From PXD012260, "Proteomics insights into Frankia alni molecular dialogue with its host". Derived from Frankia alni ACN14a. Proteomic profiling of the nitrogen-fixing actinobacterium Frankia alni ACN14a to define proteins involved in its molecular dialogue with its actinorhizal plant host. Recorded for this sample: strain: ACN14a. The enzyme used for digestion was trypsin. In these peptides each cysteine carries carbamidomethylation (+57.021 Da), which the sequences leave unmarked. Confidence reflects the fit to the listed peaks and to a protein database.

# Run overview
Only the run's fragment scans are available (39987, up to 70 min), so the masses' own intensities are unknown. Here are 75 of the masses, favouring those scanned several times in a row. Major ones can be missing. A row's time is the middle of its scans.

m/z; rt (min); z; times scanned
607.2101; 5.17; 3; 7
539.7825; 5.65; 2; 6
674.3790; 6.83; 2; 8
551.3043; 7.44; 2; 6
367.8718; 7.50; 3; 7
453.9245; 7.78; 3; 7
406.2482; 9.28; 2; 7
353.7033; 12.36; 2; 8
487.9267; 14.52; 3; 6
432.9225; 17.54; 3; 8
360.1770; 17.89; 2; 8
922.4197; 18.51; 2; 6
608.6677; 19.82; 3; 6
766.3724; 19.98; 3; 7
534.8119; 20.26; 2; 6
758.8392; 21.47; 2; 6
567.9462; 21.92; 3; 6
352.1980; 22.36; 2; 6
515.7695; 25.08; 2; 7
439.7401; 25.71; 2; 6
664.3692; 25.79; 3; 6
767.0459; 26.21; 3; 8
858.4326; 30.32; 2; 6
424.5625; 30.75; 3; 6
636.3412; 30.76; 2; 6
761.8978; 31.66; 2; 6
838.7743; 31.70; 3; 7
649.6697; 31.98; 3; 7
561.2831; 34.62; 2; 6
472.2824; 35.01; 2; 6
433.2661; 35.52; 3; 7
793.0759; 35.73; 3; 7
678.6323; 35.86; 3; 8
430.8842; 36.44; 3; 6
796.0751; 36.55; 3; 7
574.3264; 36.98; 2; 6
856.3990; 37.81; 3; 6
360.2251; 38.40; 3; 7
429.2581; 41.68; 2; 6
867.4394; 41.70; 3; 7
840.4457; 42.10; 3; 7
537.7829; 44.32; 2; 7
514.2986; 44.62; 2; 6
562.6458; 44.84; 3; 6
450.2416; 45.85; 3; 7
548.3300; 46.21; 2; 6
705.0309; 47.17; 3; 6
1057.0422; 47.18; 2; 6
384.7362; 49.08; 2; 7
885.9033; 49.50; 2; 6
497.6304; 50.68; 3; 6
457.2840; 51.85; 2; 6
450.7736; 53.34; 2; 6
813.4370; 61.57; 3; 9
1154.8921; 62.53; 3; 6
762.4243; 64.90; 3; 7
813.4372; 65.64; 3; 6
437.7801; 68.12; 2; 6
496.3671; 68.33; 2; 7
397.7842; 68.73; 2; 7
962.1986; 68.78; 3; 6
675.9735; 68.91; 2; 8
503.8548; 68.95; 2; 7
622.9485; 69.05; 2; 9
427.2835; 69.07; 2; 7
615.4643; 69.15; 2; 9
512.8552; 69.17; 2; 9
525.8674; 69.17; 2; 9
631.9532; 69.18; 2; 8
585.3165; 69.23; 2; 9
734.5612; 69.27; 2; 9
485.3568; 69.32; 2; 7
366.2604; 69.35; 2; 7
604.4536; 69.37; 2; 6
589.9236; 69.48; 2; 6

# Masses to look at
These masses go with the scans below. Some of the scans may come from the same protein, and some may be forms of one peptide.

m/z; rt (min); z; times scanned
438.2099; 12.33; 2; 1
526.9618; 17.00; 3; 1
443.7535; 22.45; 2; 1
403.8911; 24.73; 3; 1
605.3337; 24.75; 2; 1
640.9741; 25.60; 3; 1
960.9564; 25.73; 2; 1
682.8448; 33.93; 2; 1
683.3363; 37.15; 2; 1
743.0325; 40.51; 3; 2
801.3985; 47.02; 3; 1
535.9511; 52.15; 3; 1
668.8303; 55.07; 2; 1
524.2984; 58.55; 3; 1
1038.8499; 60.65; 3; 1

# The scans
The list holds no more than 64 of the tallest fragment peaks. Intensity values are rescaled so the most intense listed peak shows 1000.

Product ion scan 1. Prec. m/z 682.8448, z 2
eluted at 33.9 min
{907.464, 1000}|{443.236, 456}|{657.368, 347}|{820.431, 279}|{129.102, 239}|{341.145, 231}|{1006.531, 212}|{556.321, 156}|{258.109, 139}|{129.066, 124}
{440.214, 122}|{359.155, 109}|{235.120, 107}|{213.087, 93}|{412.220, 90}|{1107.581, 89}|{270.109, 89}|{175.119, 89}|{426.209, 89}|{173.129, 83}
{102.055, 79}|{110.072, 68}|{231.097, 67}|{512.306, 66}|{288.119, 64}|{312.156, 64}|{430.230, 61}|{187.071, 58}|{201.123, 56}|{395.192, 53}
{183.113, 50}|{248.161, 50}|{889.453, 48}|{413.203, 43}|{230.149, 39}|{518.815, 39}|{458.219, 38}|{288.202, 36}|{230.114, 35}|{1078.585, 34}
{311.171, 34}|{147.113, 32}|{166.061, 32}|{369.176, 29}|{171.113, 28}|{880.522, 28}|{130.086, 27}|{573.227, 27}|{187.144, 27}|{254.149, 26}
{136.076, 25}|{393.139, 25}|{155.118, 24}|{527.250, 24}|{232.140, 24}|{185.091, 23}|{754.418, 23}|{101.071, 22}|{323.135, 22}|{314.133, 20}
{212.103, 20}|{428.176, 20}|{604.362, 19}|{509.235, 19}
Candidates, best first:
#1 AGETVSYTLPNGR - 99%
From: Transcription elongation factor GreA (greA, Q0RCI8)
Assignments: 175.119 [y1 +R]; 232.140 [y2 +G]; 443.236 [y4 +PN]; 556.321 [y5 +L]; 657.368 [y6 +T]; 820.431 [y7 +Y]; 907.464 [y8 +S]; 1006.531 [y9 +V]; 1107.581 [y10 +T]; 129.066 [b2 +AG]; 258.109 [b3 +E]; 359.155 [b4 +T]; 426.209 [y4-NH3]; 889.453 [y8-H2O]; 341.145 [b4-H2O]; 440.214 [b5-H2O]; 527.250 [b6-H2O]; 101.071 [a2]; 230.114 [a3]; 173.129 [int. TV-CO]; 183.113 [int. TV-H2O]; 187.071 [int. GE]; 201.123 [int. TV]; 212.103 [int. PN]; 213.087 [int. ET-H2O]; 231.097 [int. ET]; 270.109 [int. GET-H2O]; 288.119 [int. GET]; 102.055 [immonium E]; 136.076 [immonium Y]

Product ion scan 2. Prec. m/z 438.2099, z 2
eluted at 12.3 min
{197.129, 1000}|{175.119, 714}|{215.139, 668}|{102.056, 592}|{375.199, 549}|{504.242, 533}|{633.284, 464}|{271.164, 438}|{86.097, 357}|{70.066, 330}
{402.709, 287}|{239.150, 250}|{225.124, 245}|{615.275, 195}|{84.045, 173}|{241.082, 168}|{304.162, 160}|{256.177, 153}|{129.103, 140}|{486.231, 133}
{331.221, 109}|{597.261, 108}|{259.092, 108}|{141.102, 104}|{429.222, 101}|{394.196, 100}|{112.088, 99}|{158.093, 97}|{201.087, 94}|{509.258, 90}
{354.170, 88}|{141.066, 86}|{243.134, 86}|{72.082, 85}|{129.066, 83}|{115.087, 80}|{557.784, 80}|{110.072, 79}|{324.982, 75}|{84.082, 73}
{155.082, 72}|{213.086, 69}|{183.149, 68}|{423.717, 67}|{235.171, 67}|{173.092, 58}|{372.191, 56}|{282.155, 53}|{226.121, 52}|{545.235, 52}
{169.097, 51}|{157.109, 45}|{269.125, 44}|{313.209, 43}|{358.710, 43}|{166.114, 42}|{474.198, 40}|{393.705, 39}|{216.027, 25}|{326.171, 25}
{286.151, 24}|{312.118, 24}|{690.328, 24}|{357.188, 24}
Candidates, best first:
#1 ELEEAER - 99%
From: NADH-quinone oxidoreductase subunit H (nuoH, Q0RRW1)
Assignments: 175.119 [y1 +R]; 304.162 [y2 +E]; 375.199 [y3 +A]; 504.242 [y4 +E]; 633.284 [y5 +E]; 243.134 [b2 +EL]; 157.109 [y1-H2O]; 158.093 [y1-NH3]; 286.151 [y2-H2O]; 357.188 [y3-H2O]; 486.231 [y4-H2O]; 615.275 [y5-H2O]; 225.124 [b2-H2O]; 354.170 [b3-H2O]; 102.056 [a1]; 215.139 [a2]; 173.092 [int. EA-CO]; 201.087 [int. EA]; 241.082 [int. EE-H2O]; 259.092 [int. EE]; 84.045 [immonium E-H2O]; 86.097 [immonium L/I]; 112.088 [immonium R-NH3]

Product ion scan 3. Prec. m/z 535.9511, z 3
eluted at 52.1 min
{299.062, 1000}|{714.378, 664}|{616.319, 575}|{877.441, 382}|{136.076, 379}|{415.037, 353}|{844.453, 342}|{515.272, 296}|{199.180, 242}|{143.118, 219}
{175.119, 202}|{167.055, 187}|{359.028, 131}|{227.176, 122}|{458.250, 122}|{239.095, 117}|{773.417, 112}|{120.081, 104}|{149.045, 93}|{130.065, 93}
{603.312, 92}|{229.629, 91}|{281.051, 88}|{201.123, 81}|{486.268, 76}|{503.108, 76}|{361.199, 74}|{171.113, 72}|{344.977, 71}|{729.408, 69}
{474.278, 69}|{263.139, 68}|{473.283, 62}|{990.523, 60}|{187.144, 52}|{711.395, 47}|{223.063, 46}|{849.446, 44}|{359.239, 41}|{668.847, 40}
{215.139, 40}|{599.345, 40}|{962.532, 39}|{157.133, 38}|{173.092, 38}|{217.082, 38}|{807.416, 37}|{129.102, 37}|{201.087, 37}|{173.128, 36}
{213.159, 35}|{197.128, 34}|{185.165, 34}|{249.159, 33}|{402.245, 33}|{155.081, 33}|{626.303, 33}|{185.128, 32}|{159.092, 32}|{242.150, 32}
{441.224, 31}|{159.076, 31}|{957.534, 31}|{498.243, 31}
Candidates, best first:
#1 LRSELDYLTGPWR - 99%
From: Transcription elongation factor GreA (greA, Q0RCI8)
Assignments: 175.119 [y1 +R]; 361.199 [y2 +W]; 458.250 [y3 +P]; 229.629 [y3 2+]; 515.272 [y4 +G]; 616.319 [y5 +T]; 729.408 [y6 +L]; 486.268 [b4]; 599.345 [b5 +L]; 714.378 [b6 +D]; 877.441 [b7 +Y]; 990.523 [b8 +L]; 441.224 [y3-NH3]; 498.243 [y4-NH3]; 711.395 [y6-H2O]; 849.446 [a7]; 962.532 [a8]; 155.081 [int. GP]; 159.076 [int. TG]; 187.144 [int. LT-CO]; 197.128 [int. LT-H2O]; 215.139 [int. LT]; 217.082 [int. SE]; 136.076 [immonium Y]; 159.092 [immonium W]

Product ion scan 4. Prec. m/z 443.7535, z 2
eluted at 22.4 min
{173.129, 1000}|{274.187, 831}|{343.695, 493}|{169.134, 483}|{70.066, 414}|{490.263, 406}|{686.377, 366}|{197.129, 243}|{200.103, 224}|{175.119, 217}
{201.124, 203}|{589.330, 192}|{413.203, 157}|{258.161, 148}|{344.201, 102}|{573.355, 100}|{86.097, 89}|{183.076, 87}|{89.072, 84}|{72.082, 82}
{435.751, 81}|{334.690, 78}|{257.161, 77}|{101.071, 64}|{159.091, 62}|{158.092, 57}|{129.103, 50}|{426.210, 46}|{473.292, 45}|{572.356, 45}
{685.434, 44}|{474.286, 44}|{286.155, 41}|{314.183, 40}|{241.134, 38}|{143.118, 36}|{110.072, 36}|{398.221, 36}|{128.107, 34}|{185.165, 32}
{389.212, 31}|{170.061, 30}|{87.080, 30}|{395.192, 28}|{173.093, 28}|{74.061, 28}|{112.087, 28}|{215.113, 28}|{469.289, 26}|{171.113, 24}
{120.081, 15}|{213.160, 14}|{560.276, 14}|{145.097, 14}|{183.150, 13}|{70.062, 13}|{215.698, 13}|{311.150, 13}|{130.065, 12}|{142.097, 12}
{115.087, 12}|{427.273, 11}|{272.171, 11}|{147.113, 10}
Candidates, best first:
#1 TVPVTDVR - 99%
From: Uncharacterized protein (FRAAL5090, Q0RFL2)
Assignments: 175.119 [y1 +R]; 274.187 [y2 +V]; 389.212 [y3 +D]; 490.263 [y4 +T]; 589.330 [y5 +V]; 686.377 [y6 +P]; 343.695 [y6 2+]; 201.124 [b2 +TV]; 158.092 [y1-NH3]; 257.161 [y2-NH3]; 334.690 [y6-H2O 2+]; 74.061 [a1]; 173.129 [a2]; 169.134 [int. VP-CO]; 197.129 [int. VP]; 413.203 [int. PVTD]; 70.066 [immonium P]; 72.082 [immonium V]; 112.087 [immonium R-NH3]

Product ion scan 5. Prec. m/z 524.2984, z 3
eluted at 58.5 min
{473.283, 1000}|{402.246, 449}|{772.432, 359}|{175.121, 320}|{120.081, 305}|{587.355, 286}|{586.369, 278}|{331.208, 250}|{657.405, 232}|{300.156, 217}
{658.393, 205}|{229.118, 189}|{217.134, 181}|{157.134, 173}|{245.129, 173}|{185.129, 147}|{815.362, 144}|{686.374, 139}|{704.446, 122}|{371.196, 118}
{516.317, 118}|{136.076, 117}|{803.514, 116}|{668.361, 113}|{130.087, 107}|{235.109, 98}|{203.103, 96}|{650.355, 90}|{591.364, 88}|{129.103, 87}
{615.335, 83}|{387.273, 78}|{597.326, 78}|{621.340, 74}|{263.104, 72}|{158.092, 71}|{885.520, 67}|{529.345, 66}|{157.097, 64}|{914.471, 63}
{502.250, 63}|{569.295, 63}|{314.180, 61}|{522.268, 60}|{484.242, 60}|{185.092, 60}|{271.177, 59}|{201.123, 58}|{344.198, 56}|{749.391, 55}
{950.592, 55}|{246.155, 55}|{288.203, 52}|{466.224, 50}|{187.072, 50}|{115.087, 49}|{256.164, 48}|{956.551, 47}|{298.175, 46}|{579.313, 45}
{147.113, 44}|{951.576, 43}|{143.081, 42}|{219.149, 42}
Candidates, best first:
#1 TTLDALAIDAIAAGVR - 99%
From: uroporphyrinogen-III C-methyltransferase (corA, Q0RRY0)
Assignments: 175.121 [y1 +R]; 331.208 [y3 +GV]; 402.246 [y4 +A]; 473.283 [y5 +A]; 586.369 [y6 +I]; 657.405 [y7 +A]; 772.432 [y8 +D]; 885.520 [y9 +I]; 956.551 [y10 +A]; 203.103 [b2 +TT]; 502.250 [b5 +LDA]; 615.335 [b6 +L]; 686.374 [b7 +A]; 158.092 [y1-NH3]; 314.180 [y3-NH3]; 185.092 [b2-H2O]; 298.175 [b3-H2O]; 484.242 [b5-H2O]; 597.326 [b6-H2O]; 668.361 [b7-H2O]; 115.087 [int. AA-CO]; 129.103 [int. GV-CO]; 143.081 [int. AA]; 157.097 [int. GV]; 157.134 [int. AL-CO]; 185.129 [int. AL]; 187.072 [int. DA]; 201.123 [int. LD-CO]; 229.118 [int. LD]; 256.164 [int. ALA]; 300.156 [int. LDA]; 371.196 [int. DALA]

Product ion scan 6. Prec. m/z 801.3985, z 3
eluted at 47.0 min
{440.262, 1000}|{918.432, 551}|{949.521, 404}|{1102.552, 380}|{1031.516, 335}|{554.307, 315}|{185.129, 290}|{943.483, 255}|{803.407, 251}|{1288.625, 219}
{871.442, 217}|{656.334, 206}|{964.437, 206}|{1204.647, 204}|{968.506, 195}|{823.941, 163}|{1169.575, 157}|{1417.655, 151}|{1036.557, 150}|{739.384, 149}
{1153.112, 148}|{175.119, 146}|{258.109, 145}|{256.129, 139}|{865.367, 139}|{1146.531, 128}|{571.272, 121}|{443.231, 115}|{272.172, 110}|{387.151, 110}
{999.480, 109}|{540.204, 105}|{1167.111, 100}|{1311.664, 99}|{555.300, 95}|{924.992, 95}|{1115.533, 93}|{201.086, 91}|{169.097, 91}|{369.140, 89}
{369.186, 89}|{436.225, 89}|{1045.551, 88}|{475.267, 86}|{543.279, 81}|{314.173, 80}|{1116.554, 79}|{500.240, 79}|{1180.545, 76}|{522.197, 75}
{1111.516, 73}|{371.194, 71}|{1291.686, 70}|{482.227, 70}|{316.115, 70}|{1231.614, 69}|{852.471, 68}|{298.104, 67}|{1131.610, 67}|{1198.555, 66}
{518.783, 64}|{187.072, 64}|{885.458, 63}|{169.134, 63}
Candidates, best first:
#1 EDHSAPIDVFSPASPLGGAVNGHK - 90%
From: Transcription elongation factor GreA (greA, Q0RCI8)
Assignments: 554.307 [y5]; 739.384 [y8 +GGA]; 852.471 [y9 +L]; 949.521 [y10 +P]; 475.267 [y10 2+]; 1036.557 [y11 +S]; 518.783 [y11 2+]; 1204.647 [y13 +PA]; 1291.686 [y14 +S]; 540.204 [b5]; 865.367 [b8 +PID]; 964.437 [b9 +V]; 1111.516 [b10 +F]; 1198.555 [b11 +S]; 1031.516 [b21 2+]; 522.197 [b5-H2O]; 1180.545 [b11-H2O]; 256.129 [int. SAP]
Looks chimeric with: IAEGEALDFTDPAPR, charge 2, m/z 801.40; its peaks: 175.119 [y1]; 185.129 [b2]; 272.172 [y2]; 314.173 [b3]; 371.194 [b4]; 440.262 [y4]; 500.240 [b5]; 571.272 [b6]; 656.334 [y6]; 803.407 [y7]; 918.432 [y8]; 1102.552 [y10]; 1288.625 [y12]

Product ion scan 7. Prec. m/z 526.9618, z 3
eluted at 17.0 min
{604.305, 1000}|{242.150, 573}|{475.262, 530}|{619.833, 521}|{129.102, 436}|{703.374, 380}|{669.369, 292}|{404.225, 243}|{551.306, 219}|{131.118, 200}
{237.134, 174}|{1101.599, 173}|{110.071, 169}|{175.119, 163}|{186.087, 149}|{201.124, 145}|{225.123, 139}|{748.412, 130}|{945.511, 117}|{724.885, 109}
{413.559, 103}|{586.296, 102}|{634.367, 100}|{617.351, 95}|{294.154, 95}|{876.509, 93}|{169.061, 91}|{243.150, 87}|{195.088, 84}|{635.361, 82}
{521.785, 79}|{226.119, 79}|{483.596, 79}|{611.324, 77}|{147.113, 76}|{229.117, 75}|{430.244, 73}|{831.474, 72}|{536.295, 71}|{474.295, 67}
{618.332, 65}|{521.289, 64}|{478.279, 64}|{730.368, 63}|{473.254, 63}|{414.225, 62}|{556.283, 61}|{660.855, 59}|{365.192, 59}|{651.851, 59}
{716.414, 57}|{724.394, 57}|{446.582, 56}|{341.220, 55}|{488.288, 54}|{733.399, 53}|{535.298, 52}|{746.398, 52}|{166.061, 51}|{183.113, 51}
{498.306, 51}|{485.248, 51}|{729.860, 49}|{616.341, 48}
Candidates, best first:
#1 IQVHGVNKVEAGTAR - 99%
From: Uncharacterized protein (FRAAL5090, Q0RFL2)
Assignments: 175.119 [y1 +R]; 404.225 [y4 +GTA]; 475.262 [y5 +A]; 604.305 [y6 +E]; 703.374 [y7 +V]; 831.474 [y8 +K]; 945.511 [y9 +N]; 473.254 [y9 2+]; 1101.599 [y11 +GV]; 551.306 [y11 2+]; 619.833 [y12 2+ +H]; 413.559 [y12 3+]; 669.369 [y13 2+ +V]; 446.582 [y13 3+]; 733.399 [y14 2+ +Q]; 242.150 [b2 +IQ]; 341.220 [b3 +V]; 478.279 [b4 +H]; 535.298 [b5 +G]; 634.367 [b6 +V]; 748.412 [b7 +N]; 876.509 [b8 +K]; 488.288 [b9 2+ +V]; 586.296 [y6-H2O]; 611.324 [y12-NH3 2+]; 660.855 [y13-NH3 2+]; 724.394 [y14-H2O 2+]; 724.885 [y14-NH3 2+]; 225.123 [b2-NH3]; 430.244 [b8-NH3 2+]; 521.289 [precursor-NH3 3+]; 195.088 [int. HG]; 201.124 [int. VE-CO]; 229.117 [int. VE]; 237.134 [int. VH]; 294.154 [int. VHG]; 365.192 [int. QVH]; 110.071 [immonium H]

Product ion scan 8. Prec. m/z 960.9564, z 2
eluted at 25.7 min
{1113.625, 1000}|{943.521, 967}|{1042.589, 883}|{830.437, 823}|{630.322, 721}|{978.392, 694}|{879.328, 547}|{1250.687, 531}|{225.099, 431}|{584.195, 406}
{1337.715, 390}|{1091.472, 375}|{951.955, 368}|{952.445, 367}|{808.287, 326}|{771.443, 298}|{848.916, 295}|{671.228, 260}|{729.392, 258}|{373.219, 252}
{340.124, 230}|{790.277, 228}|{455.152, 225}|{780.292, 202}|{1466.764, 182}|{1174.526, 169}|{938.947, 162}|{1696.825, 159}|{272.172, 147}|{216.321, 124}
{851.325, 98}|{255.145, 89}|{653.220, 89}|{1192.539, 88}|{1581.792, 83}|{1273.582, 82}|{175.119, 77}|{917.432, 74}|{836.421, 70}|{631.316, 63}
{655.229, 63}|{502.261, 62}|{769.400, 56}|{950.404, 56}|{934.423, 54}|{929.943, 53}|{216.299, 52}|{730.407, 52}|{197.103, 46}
Candidates, best first:
#1 SHDDESHAVITVGAETPR - 99%
From: Uncharacterized protein (FRAAL5090, Q0RFL2)
Assignments: 175.119 [y1 +R]; 272.172 [y2 +P]; 373.219 [y3 +T]; 502.261 [y4 +E]; 630.322 [y6 +GA]; 729.392 [y7 +V]; 830.437 [y8 +T]; 943.521 [y9 +I]; 1042.589 [y10 +V]; 1113.625 [y11 +A]; 1250.687 [y12 +H]; 1337.715 [y13 +S]; 1466.764 [y14 +E]; 1581.792 [y15 +D]; 1696.825 [y16 +D]; 848.916 [y16 2+]; 917.432 [y17 2+ +H]; 225.099 [b2 +SH]; 340.124 [b3 +D]; 455.152 [b4 +D]; 584.195 [b5 +E]; 671.228 [b6 +S]; 808.287 [b7 +H]; 879.328 [b8 +A]; 978.392 [b9 +V]; 1091.472 [b10 +I]; 1192.539 [b11 +T]; 255.145 [y2-NH3]; 653.220 [b6-H2O]; 790.277 [b7-H2O]; 1174.526 [b11-H2O]; 1273.582 [b12-H2O]; 197.103 [a2]; 780.292 [a7]; 851.325 [a8]; 950.404 [a9]; 951.955 [precursor-H2O 2+]; 952.445 [precursor-NH3 2+]

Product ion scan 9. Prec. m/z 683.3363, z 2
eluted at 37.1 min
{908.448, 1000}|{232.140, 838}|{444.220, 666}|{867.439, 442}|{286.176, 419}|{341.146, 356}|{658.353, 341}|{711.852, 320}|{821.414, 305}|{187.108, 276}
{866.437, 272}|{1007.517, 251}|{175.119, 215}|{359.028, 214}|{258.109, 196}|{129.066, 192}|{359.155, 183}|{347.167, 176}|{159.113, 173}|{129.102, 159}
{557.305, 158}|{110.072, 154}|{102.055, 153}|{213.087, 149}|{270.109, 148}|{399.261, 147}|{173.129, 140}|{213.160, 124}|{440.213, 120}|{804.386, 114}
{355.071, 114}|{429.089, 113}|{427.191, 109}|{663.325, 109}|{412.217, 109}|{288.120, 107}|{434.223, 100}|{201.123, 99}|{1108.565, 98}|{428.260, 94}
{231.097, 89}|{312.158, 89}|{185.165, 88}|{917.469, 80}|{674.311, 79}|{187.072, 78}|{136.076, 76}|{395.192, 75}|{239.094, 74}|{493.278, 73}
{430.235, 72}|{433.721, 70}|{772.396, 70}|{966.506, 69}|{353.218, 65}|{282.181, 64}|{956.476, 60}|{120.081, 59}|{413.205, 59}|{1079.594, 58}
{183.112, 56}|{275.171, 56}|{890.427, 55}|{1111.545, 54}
Relative to scan 1, the neutral mass is about 0.98 Da heavier. Recurring here: scan 1's b2, b3, b4, y1 and y2. Moved by the same mass: scan 1's y4 to 444.220, y5 to 557.305, y6 to 658.353, y7 to 821.414, y8 to 908.448.
Candidates, best first:
#1 AGETVSYTLPN[Deamidated]GR - 99%
From: Transcription elongation factor GreA (greA, Q0RCI8)
Assignments: 175.119 [y1 +R]; 232.140 [y2 +G]; 347.167 [y3 +N[Deamidated]]; 444.220 [y4 +P]; 557.305 [y5 +L]; 658.353 [y6 +T]; 821.414 [y7 +Y]; 908.448 [y8 +S]; 1007.517 [y9 +V]; 1108.565 [y10 +T]; 129.066 [b2 +AG]; 258.109 [b3 +E]; 359.155 [b4 +T]; 427.191 [y4-NH3]; 804.386 [y7-NH3]; 341.146 [b4-H2O]; 440.213 [b5-H2O]; 159.113 [int. VS-CO]; 173.129 [int. TV-CO]; 183.112 [int. TV-H2O]; 187.072 [int. GE]; 187.108 [int. VS]; 201.123 [int. TV]; 213.087 [int. PN[Deamidated]]; 231.097 [int. ET]; 270.109 [int. PN[Deamidated]G]; 288.120 [int. GET]; 102.055 [immonium E]; 136.076 [immonium Y]

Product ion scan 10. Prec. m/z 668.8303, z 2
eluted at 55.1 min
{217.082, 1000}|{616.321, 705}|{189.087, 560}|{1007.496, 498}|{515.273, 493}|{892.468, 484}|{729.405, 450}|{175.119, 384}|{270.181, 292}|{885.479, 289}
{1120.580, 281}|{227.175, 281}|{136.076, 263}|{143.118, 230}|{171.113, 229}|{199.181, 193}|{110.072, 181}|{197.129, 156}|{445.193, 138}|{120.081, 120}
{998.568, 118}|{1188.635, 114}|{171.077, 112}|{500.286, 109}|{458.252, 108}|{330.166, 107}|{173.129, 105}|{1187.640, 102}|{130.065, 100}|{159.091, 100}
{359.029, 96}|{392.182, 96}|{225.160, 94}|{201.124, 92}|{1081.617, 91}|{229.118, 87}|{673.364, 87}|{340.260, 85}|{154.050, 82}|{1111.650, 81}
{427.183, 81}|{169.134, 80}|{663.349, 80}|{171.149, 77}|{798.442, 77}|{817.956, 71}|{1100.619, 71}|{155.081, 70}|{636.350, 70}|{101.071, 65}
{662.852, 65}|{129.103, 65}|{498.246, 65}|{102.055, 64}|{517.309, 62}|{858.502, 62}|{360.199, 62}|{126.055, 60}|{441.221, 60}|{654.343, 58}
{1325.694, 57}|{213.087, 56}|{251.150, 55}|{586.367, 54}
Against scan 3, the neutral mass is about 269.19 Da lighter. Shared peaks include that scan's y1, y3, y4, y5 and y6. Moved by the same mass: that scan's b4 to 217.082 (b2 here), b5 to 330.166 (b3 here), b6 to 445.193 (b4 here).
Candidates, best first:
#1 SELDYLTGPWR - 99%
From: Transcription elongation factor GreA (greA, Q0RCI8)
Assignments: 175.119 [y1 +R]; 458.252 [y3 +PW]; 515.273 [y4 +G]; 616.321 [y5 +T]; 729.405 [y6 +L]; 892.468 [y7 +Y]; 1007.496 [y8 +D]; 1120.580 [y9 +L]; 217.082 [b2 +SE]; 330.166 [b3 +L]; 445.193 [b4 +D]; 441.221 [y3-NH3]; 498.246 [y4-NH3]; 427.183 [b4-H2O]; 189.087 [a2]; 155.081 [int. GP]; 201.124 [int. LD-CO]; 229.118 [int. LD]; 392.182 [int. LDY]; 102.055 [immonium E]; 136.076 [immonium Y]; 159.091 [immonium W]

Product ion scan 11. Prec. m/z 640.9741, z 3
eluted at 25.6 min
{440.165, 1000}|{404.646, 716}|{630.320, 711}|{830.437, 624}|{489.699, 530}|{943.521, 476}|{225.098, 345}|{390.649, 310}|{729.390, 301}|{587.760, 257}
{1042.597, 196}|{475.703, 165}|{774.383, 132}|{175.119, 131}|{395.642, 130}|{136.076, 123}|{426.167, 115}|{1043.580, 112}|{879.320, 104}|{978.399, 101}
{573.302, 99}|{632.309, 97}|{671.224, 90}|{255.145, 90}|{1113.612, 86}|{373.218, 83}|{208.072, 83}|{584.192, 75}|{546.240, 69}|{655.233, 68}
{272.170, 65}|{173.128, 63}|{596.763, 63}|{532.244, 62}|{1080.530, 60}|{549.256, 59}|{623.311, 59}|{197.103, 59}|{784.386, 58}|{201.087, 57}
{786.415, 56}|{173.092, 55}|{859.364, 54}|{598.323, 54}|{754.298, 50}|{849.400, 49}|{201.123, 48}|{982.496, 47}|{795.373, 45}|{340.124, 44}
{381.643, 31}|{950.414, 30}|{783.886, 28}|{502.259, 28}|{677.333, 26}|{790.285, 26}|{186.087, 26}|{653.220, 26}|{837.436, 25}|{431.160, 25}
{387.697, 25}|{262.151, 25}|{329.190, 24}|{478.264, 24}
The same neutral mass as scan 8, at another charge and at about the same time. Recurring here: scan 8's y3, y4, y6, y7, y8, y9, y10 and y11.
Candidates, best first:
#1 SHDDESHAVITVGAETPR - 99%
From: Uncharacterized protein (FRAAL5090, Q0RFL2)
Assignments: 175.119 [y1 +R]; 272.170 [y2 +P]; 373.218 [y3 +T]; 502.259 [y4 +E]; 573.302 [y5 +A]; 630.320 [y6 +G]; 729.390 [y7 +V]; 830.437 [y8 +T]; 943.521 [y9 +I]; 1042.597 [y10 +V]; 1113.612 [y11 +A]; 225.098 [b2 +SH]; 340.124 [b3 +D]; 584.192 [b5 +DE]; 671.224 [b6 +S]; 404.646 [b7 2+ +H]; 879.320 [b8 +A]; 440.165 [b8 2+]; 978.399 [b9 +V]; 489.699 [b9 2+]; 546.240 [b10 2+ +I]; 596.763 [b11 2+ +T]; 255.145 [y2-NH3]; 653.220 [b6-H2O]; 790.285 [b7-H2O]; 395.642 [b7-H2O 2+]; 431.160 [b8-H2O 2+]; 587.760 [b11-H2O 2+]; 197.103 [a2]; 173.092 [int. AE-CO]; 173.128 [int. TV-CO]; 201.087 [int. AE]; 201.123 [int. TV]

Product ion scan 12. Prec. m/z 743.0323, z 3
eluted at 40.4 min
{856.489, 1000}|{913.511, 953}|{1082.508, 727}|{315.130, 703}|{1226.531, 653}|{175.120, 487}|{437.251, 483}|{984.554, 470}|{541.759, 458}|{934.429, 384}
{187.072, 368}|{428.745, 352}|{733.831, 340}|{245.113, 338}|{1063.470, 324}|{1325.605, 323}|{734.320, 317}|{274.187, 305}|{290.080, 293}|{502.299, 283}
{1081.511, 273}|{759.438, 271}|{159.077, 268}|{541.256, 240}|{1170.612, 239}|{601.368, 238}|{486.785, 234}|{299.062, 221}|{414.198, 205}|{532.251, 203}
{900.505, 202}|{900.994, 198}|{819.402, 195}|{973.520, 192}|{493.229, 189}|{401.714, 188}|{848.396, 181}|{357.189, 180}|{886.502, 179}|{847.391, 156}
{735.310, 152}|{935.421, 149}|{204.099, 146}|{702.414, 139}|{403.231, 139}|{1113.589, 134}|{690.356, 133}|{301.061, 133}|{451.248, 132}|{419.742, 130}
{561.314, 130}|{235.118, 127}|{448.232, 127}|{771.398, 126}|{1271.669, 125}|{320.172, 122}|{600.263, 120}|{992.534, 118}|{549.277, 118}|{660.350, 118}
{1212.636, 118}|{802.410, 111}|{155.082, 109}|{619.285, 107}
Candidates, best first:
#1 DAQVGESPATTGEAGPGTVVEVR - 99%
From: Transcription elongation factor GreA (greA, Q0RCI8)
Assignments: 175.120 [y1 +R]; 274.187 [y2 +V]; 403.231 [y3 +E]; 502.299 [y4 +V]; 601.368 [y5 +V]; 702.414 [y6 +T]; 759.438 [y7 +G]; 856.489 [y8 +P]; 428.745 [y8 2+]; 913.511 [y9 +G]; 984.554 [y10 +A]; 1113.589 [y11 +E]; 1170.612 [y12 +G]; 1271.669 [y13 +T]; 187.072 [b2 +DA]; 315.130 [b3 +Q]; 414.198 [b4 +V]; 600.263 [b6 +GE]; 419.742 [y8-H2O 2+]; 159.077 [a2]; 155.082 [int. GP]

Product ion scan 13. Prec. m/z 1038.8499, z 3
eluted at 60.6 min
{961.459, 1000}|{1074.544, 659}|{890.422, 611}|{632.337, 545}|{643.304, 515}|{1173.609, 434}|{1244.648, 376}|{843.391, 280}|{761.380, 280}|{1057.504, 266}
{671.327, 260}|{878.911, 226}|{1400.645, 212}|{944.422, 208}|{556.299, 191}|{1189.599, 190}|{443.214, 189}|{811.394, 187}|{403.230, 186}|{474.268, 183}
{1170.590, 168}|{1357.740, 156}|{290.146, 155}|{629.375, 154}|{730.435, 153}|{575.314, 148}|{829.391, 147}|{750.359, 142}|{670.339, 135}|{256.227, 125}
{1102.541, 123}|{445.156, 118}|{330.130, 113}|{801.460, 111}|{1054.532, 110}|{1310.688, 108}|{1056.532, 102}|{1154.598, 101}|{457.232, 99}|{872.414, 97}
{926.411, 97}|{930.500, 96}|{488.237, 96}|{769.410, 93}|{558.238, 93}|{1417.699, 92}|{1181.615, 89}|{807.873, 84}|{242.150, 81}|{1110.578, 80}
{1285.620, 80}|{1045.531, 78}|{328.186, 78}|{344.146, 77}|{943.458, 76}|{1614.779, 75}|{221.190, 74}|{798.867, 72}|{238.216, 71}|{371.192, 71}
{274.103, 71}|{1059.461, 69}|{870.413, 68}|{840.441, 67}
Candidates, best first:
#1 VVEDLDGTDLLDDVDAALAVLAEEGTALDR selected as M+1 - 90%
From: Dienelactone hydrolase domain-containing protein (FRAAL1029, Q0RRX1)
Assignments: 290.146 [y2 +DR]; 403.230 [y3 +L]; 474.268 [y4 +A]; 575.314 [y5 +T]; 632.337 [y6 +G]; 761.380 [y7 +E]; 890.422 [y8 +E]; 961.459 [y9 +A]; 1074.544 [y10 +L]; 1173.609 [y11 +V]; 1244.648 [y12 +A]; 1357.740 [y13 +L]; 328.186 [b3 +VVE]; 443.214 [b4 +D]; 556.299 [b5 +L]; 671.327 [b6 +D]; 829.391 [b8 +GT]; 944.422 [b9 +D]; 1057.504 [b10 +L]; 1170.590 [b11 +L]; 1285.620 [b12 +D]; 1400.645 [b13 +D]; 872.414 [y8-H2O]; 943.458 [y9-H2O]; 1056.532 [y10-H2O]; 926.411 [b9-H2O]; 274.103 [int. DGT]; 330.130 [int. DDV]; 344.146 [int. VED]; 371.192 [int. DAAL]; 445.156 [int. DDVD]; 457.232 [int. VEDL]

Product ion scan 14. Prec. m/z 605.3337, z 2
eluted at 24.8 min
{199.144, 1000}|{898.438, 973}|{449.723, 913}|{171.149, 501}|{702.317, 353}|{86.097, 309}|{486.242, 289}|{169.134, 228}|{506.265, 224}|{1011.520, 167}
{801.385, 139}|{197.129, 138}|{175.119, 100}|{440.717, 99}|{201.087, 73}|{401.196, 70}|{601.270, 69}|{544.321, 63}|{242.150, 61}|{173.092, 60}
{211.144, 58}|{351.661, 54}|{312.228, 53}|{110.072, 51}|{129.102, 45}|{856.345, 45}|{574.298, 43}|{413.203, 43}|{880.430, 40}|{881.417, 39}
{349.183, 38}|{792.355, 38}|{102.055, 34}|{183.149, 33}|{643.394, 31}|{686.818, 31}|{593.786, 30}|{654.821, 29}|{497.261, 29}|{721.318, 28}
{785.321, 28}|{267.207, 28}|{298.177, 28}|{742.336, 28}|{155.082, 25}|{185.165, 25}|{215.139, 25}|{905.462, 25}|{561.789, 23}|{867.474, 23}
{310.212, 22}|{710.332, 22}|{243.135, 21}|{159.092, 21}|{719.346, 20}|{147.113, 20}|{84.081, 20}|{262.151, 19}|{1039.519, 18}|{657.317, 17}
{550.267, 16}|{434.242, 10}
Candidates, best first:
#1 VVLPVTDHSSR - 99%
From: Uncharacterized protein (FRAAL5090, Q0RFL2)
Assignments: 175.119 [y1 +R]; 262.151 [y2 +S]; 349.183 [y3 +S]; 486.242 [y4 +H]; 601.270 [y5 +D]; 702.317 [y6 +T]; 351.661 [y6 2+]; 801.385 [y7 +V]; 401.196 [y7 2+]; 898.438 [y8 +P]; 449.723 [y8 2+]; 1011.520 [y9 +L]; 506.265 [y9 2+]; 199.144 [b2 +VV]; 312.228 [b3 +L]; 880.430 [y8-H2O]; 881.417 [y8-NH3]; 440.717 [y8-H2O 2+]; 497.261 [y9-H2O 2+]; 171.149 [a2]; 169.134 [int. PV-CO]; 183.149 [int. LP-CO]; 197.129 [int. PV]; 211.144 [int. LP]; 298.177 [int. PVT]; 310.212 [int. VLP]; 413.203 [int. PVTD]; 86.097 [immonium L/I]; 110.072 [immonium H]

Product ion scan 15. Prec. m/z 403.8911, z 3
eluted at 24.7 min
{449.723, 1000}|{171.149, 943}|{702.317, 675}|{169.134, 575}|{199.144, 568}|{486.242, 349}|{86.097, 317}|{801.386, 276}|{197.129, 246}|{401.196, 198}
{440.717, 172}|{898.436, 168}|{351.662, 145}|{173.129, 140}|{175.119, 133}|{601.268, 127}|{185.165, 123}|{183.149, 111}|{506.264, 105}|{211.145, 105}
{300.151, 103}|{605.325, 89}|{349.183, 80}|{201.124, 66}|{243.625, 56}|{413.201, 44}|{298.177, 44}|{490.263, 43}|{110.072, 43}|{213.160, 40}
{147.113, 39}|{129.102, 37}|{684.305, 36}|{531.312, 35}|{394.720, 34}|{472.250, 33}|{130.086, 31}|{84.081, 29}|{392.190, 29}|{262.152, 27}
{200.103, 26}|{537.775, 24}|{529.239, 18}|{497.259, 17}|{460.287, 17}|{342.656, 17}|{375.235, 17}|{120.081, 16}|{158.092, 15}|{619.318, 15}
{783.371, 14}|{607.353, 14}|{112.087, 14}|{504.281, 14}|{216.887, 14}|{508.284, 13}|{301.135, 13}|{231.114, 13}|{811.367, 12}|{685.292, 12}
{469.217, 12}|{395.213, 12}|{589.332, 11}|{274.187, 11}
Same neutral mass as scan 14, in a different charge state and at about the same time. Shared peaks include scan 14's y5, y6, y6 2+, y7, y7 2+, y8, y8 2+ and y9 2+.
Candidates, best first:
#1 VVLPVTDHSSR - 99%
From: Uncharacterized protein (FRAAL5090, Q0RFL2)
Assignments: 175.119 [y1 +R]; 262.152 [y2 +S]; 349.183 [y3 +S]; 486.242 [y4 +H]; 243.625 [y4 2+]; 601.268 [y5 +D]; 301.135 [y5 2+]; 702.317 [y6 +T]; 351.662 [y6 2+]; 801.386 [y7 +V]; 401.196 [y7 2+]; 898.436 [y8 +P]; 449.723 [y8 2+]; 300.151 [y8 3+]; 506.264 [y9 2+ +L]; 199.144 [b2 +VV]; 158.092 [y1-NH3]; 469.217 [y4-NH3]; 684.305 [y6-H2O]; 685.292 [y6-NH3]; 342.656 [y6-H2O 2+]; 783.371 [y7-H2O]; 392.190 [y7-H2O 2+]; 440.717 [y8-H2O 2+]; 497.259 [y9-H2O 2+]; 171.149 [a2]; 169.134 [int. PV-CO]; 173.129 [int. VT-CO]; 183.149 [int. LP-CO]; 185.165 [int. VL-CO]; 197.129 [int. PV]; 201.124 [int. VT]; 211.145 [int. LP]; 213.160 [int. VL]; 298.177 [int. PVT]; 413.201 [int. PVTD]; 86.097 [immonium L/I]; 110.072 [immonium H]; 112.087 [immonium R-NH3]

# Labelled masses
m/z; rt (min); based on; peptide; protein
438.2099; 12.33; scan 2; ELEEAER; nuoH
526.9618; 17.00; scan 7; IQVHGVNKVEAGTAR; Uncharacterized protein (Q0RFL2)
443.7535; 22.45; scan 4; TVPVTDVR; Uncharacterized protein (Q0RFL2)
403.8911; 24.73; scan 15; VVLPVTDHSSR; Uncharacterized protein (Q0RFL2)
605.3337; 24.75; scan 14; VVLPVTDHSSR; Uncharacterized protein (Q0RFL2)
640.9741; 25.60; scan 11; SHDDESHAVITVGAETPR; Uncharacterized protein (Q0RFL2)
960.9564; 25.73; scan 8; SHDDESHAVITVGAETPR; Uncharacterized protein (Q0RFL2)
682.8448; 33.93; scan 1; AGETVSYTLPNGR; greA
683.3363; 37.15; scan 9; AGETVSYTLPN[Deamidated]GR; greA
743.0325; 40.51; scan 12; DAQVGESPATTGEAGPGTVVEVR; greA
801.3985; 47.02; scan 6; EDHSAPIDVFSPASPLGGAVNGHK; greA
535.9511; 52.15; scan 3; LRSELDYLTGPWR; greA
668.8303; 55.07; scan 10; SELDYLTGPWR; greA
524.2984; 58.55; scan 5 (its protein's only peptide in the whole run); TTLDALAIDAIAAGVR; corA (rests on one peptide)
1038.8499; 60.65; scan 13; VVEDLDGTDLLDDVDAALAVLAEEGTALDR selected as M+1; Dienelactone hydrolase domain-containing protein (Q0RRX1)

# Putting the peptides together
- Scans 1, 3, 6, 9, 10 and 12: 5 peptides of Transcription elongation factor GreA (greA, Q0RCI8). These scans cover residues 18-30, 75-97 and 113-149 of its 163 residues.
- Scans 4, 7, 8, 11, 14 and 15: 4 peptides of Uncharacterized protein (FRAAL5090, Q0RFL2). These scans cover residues 45-62, 71-85, 136-143 and 157-167 of its 423 residues.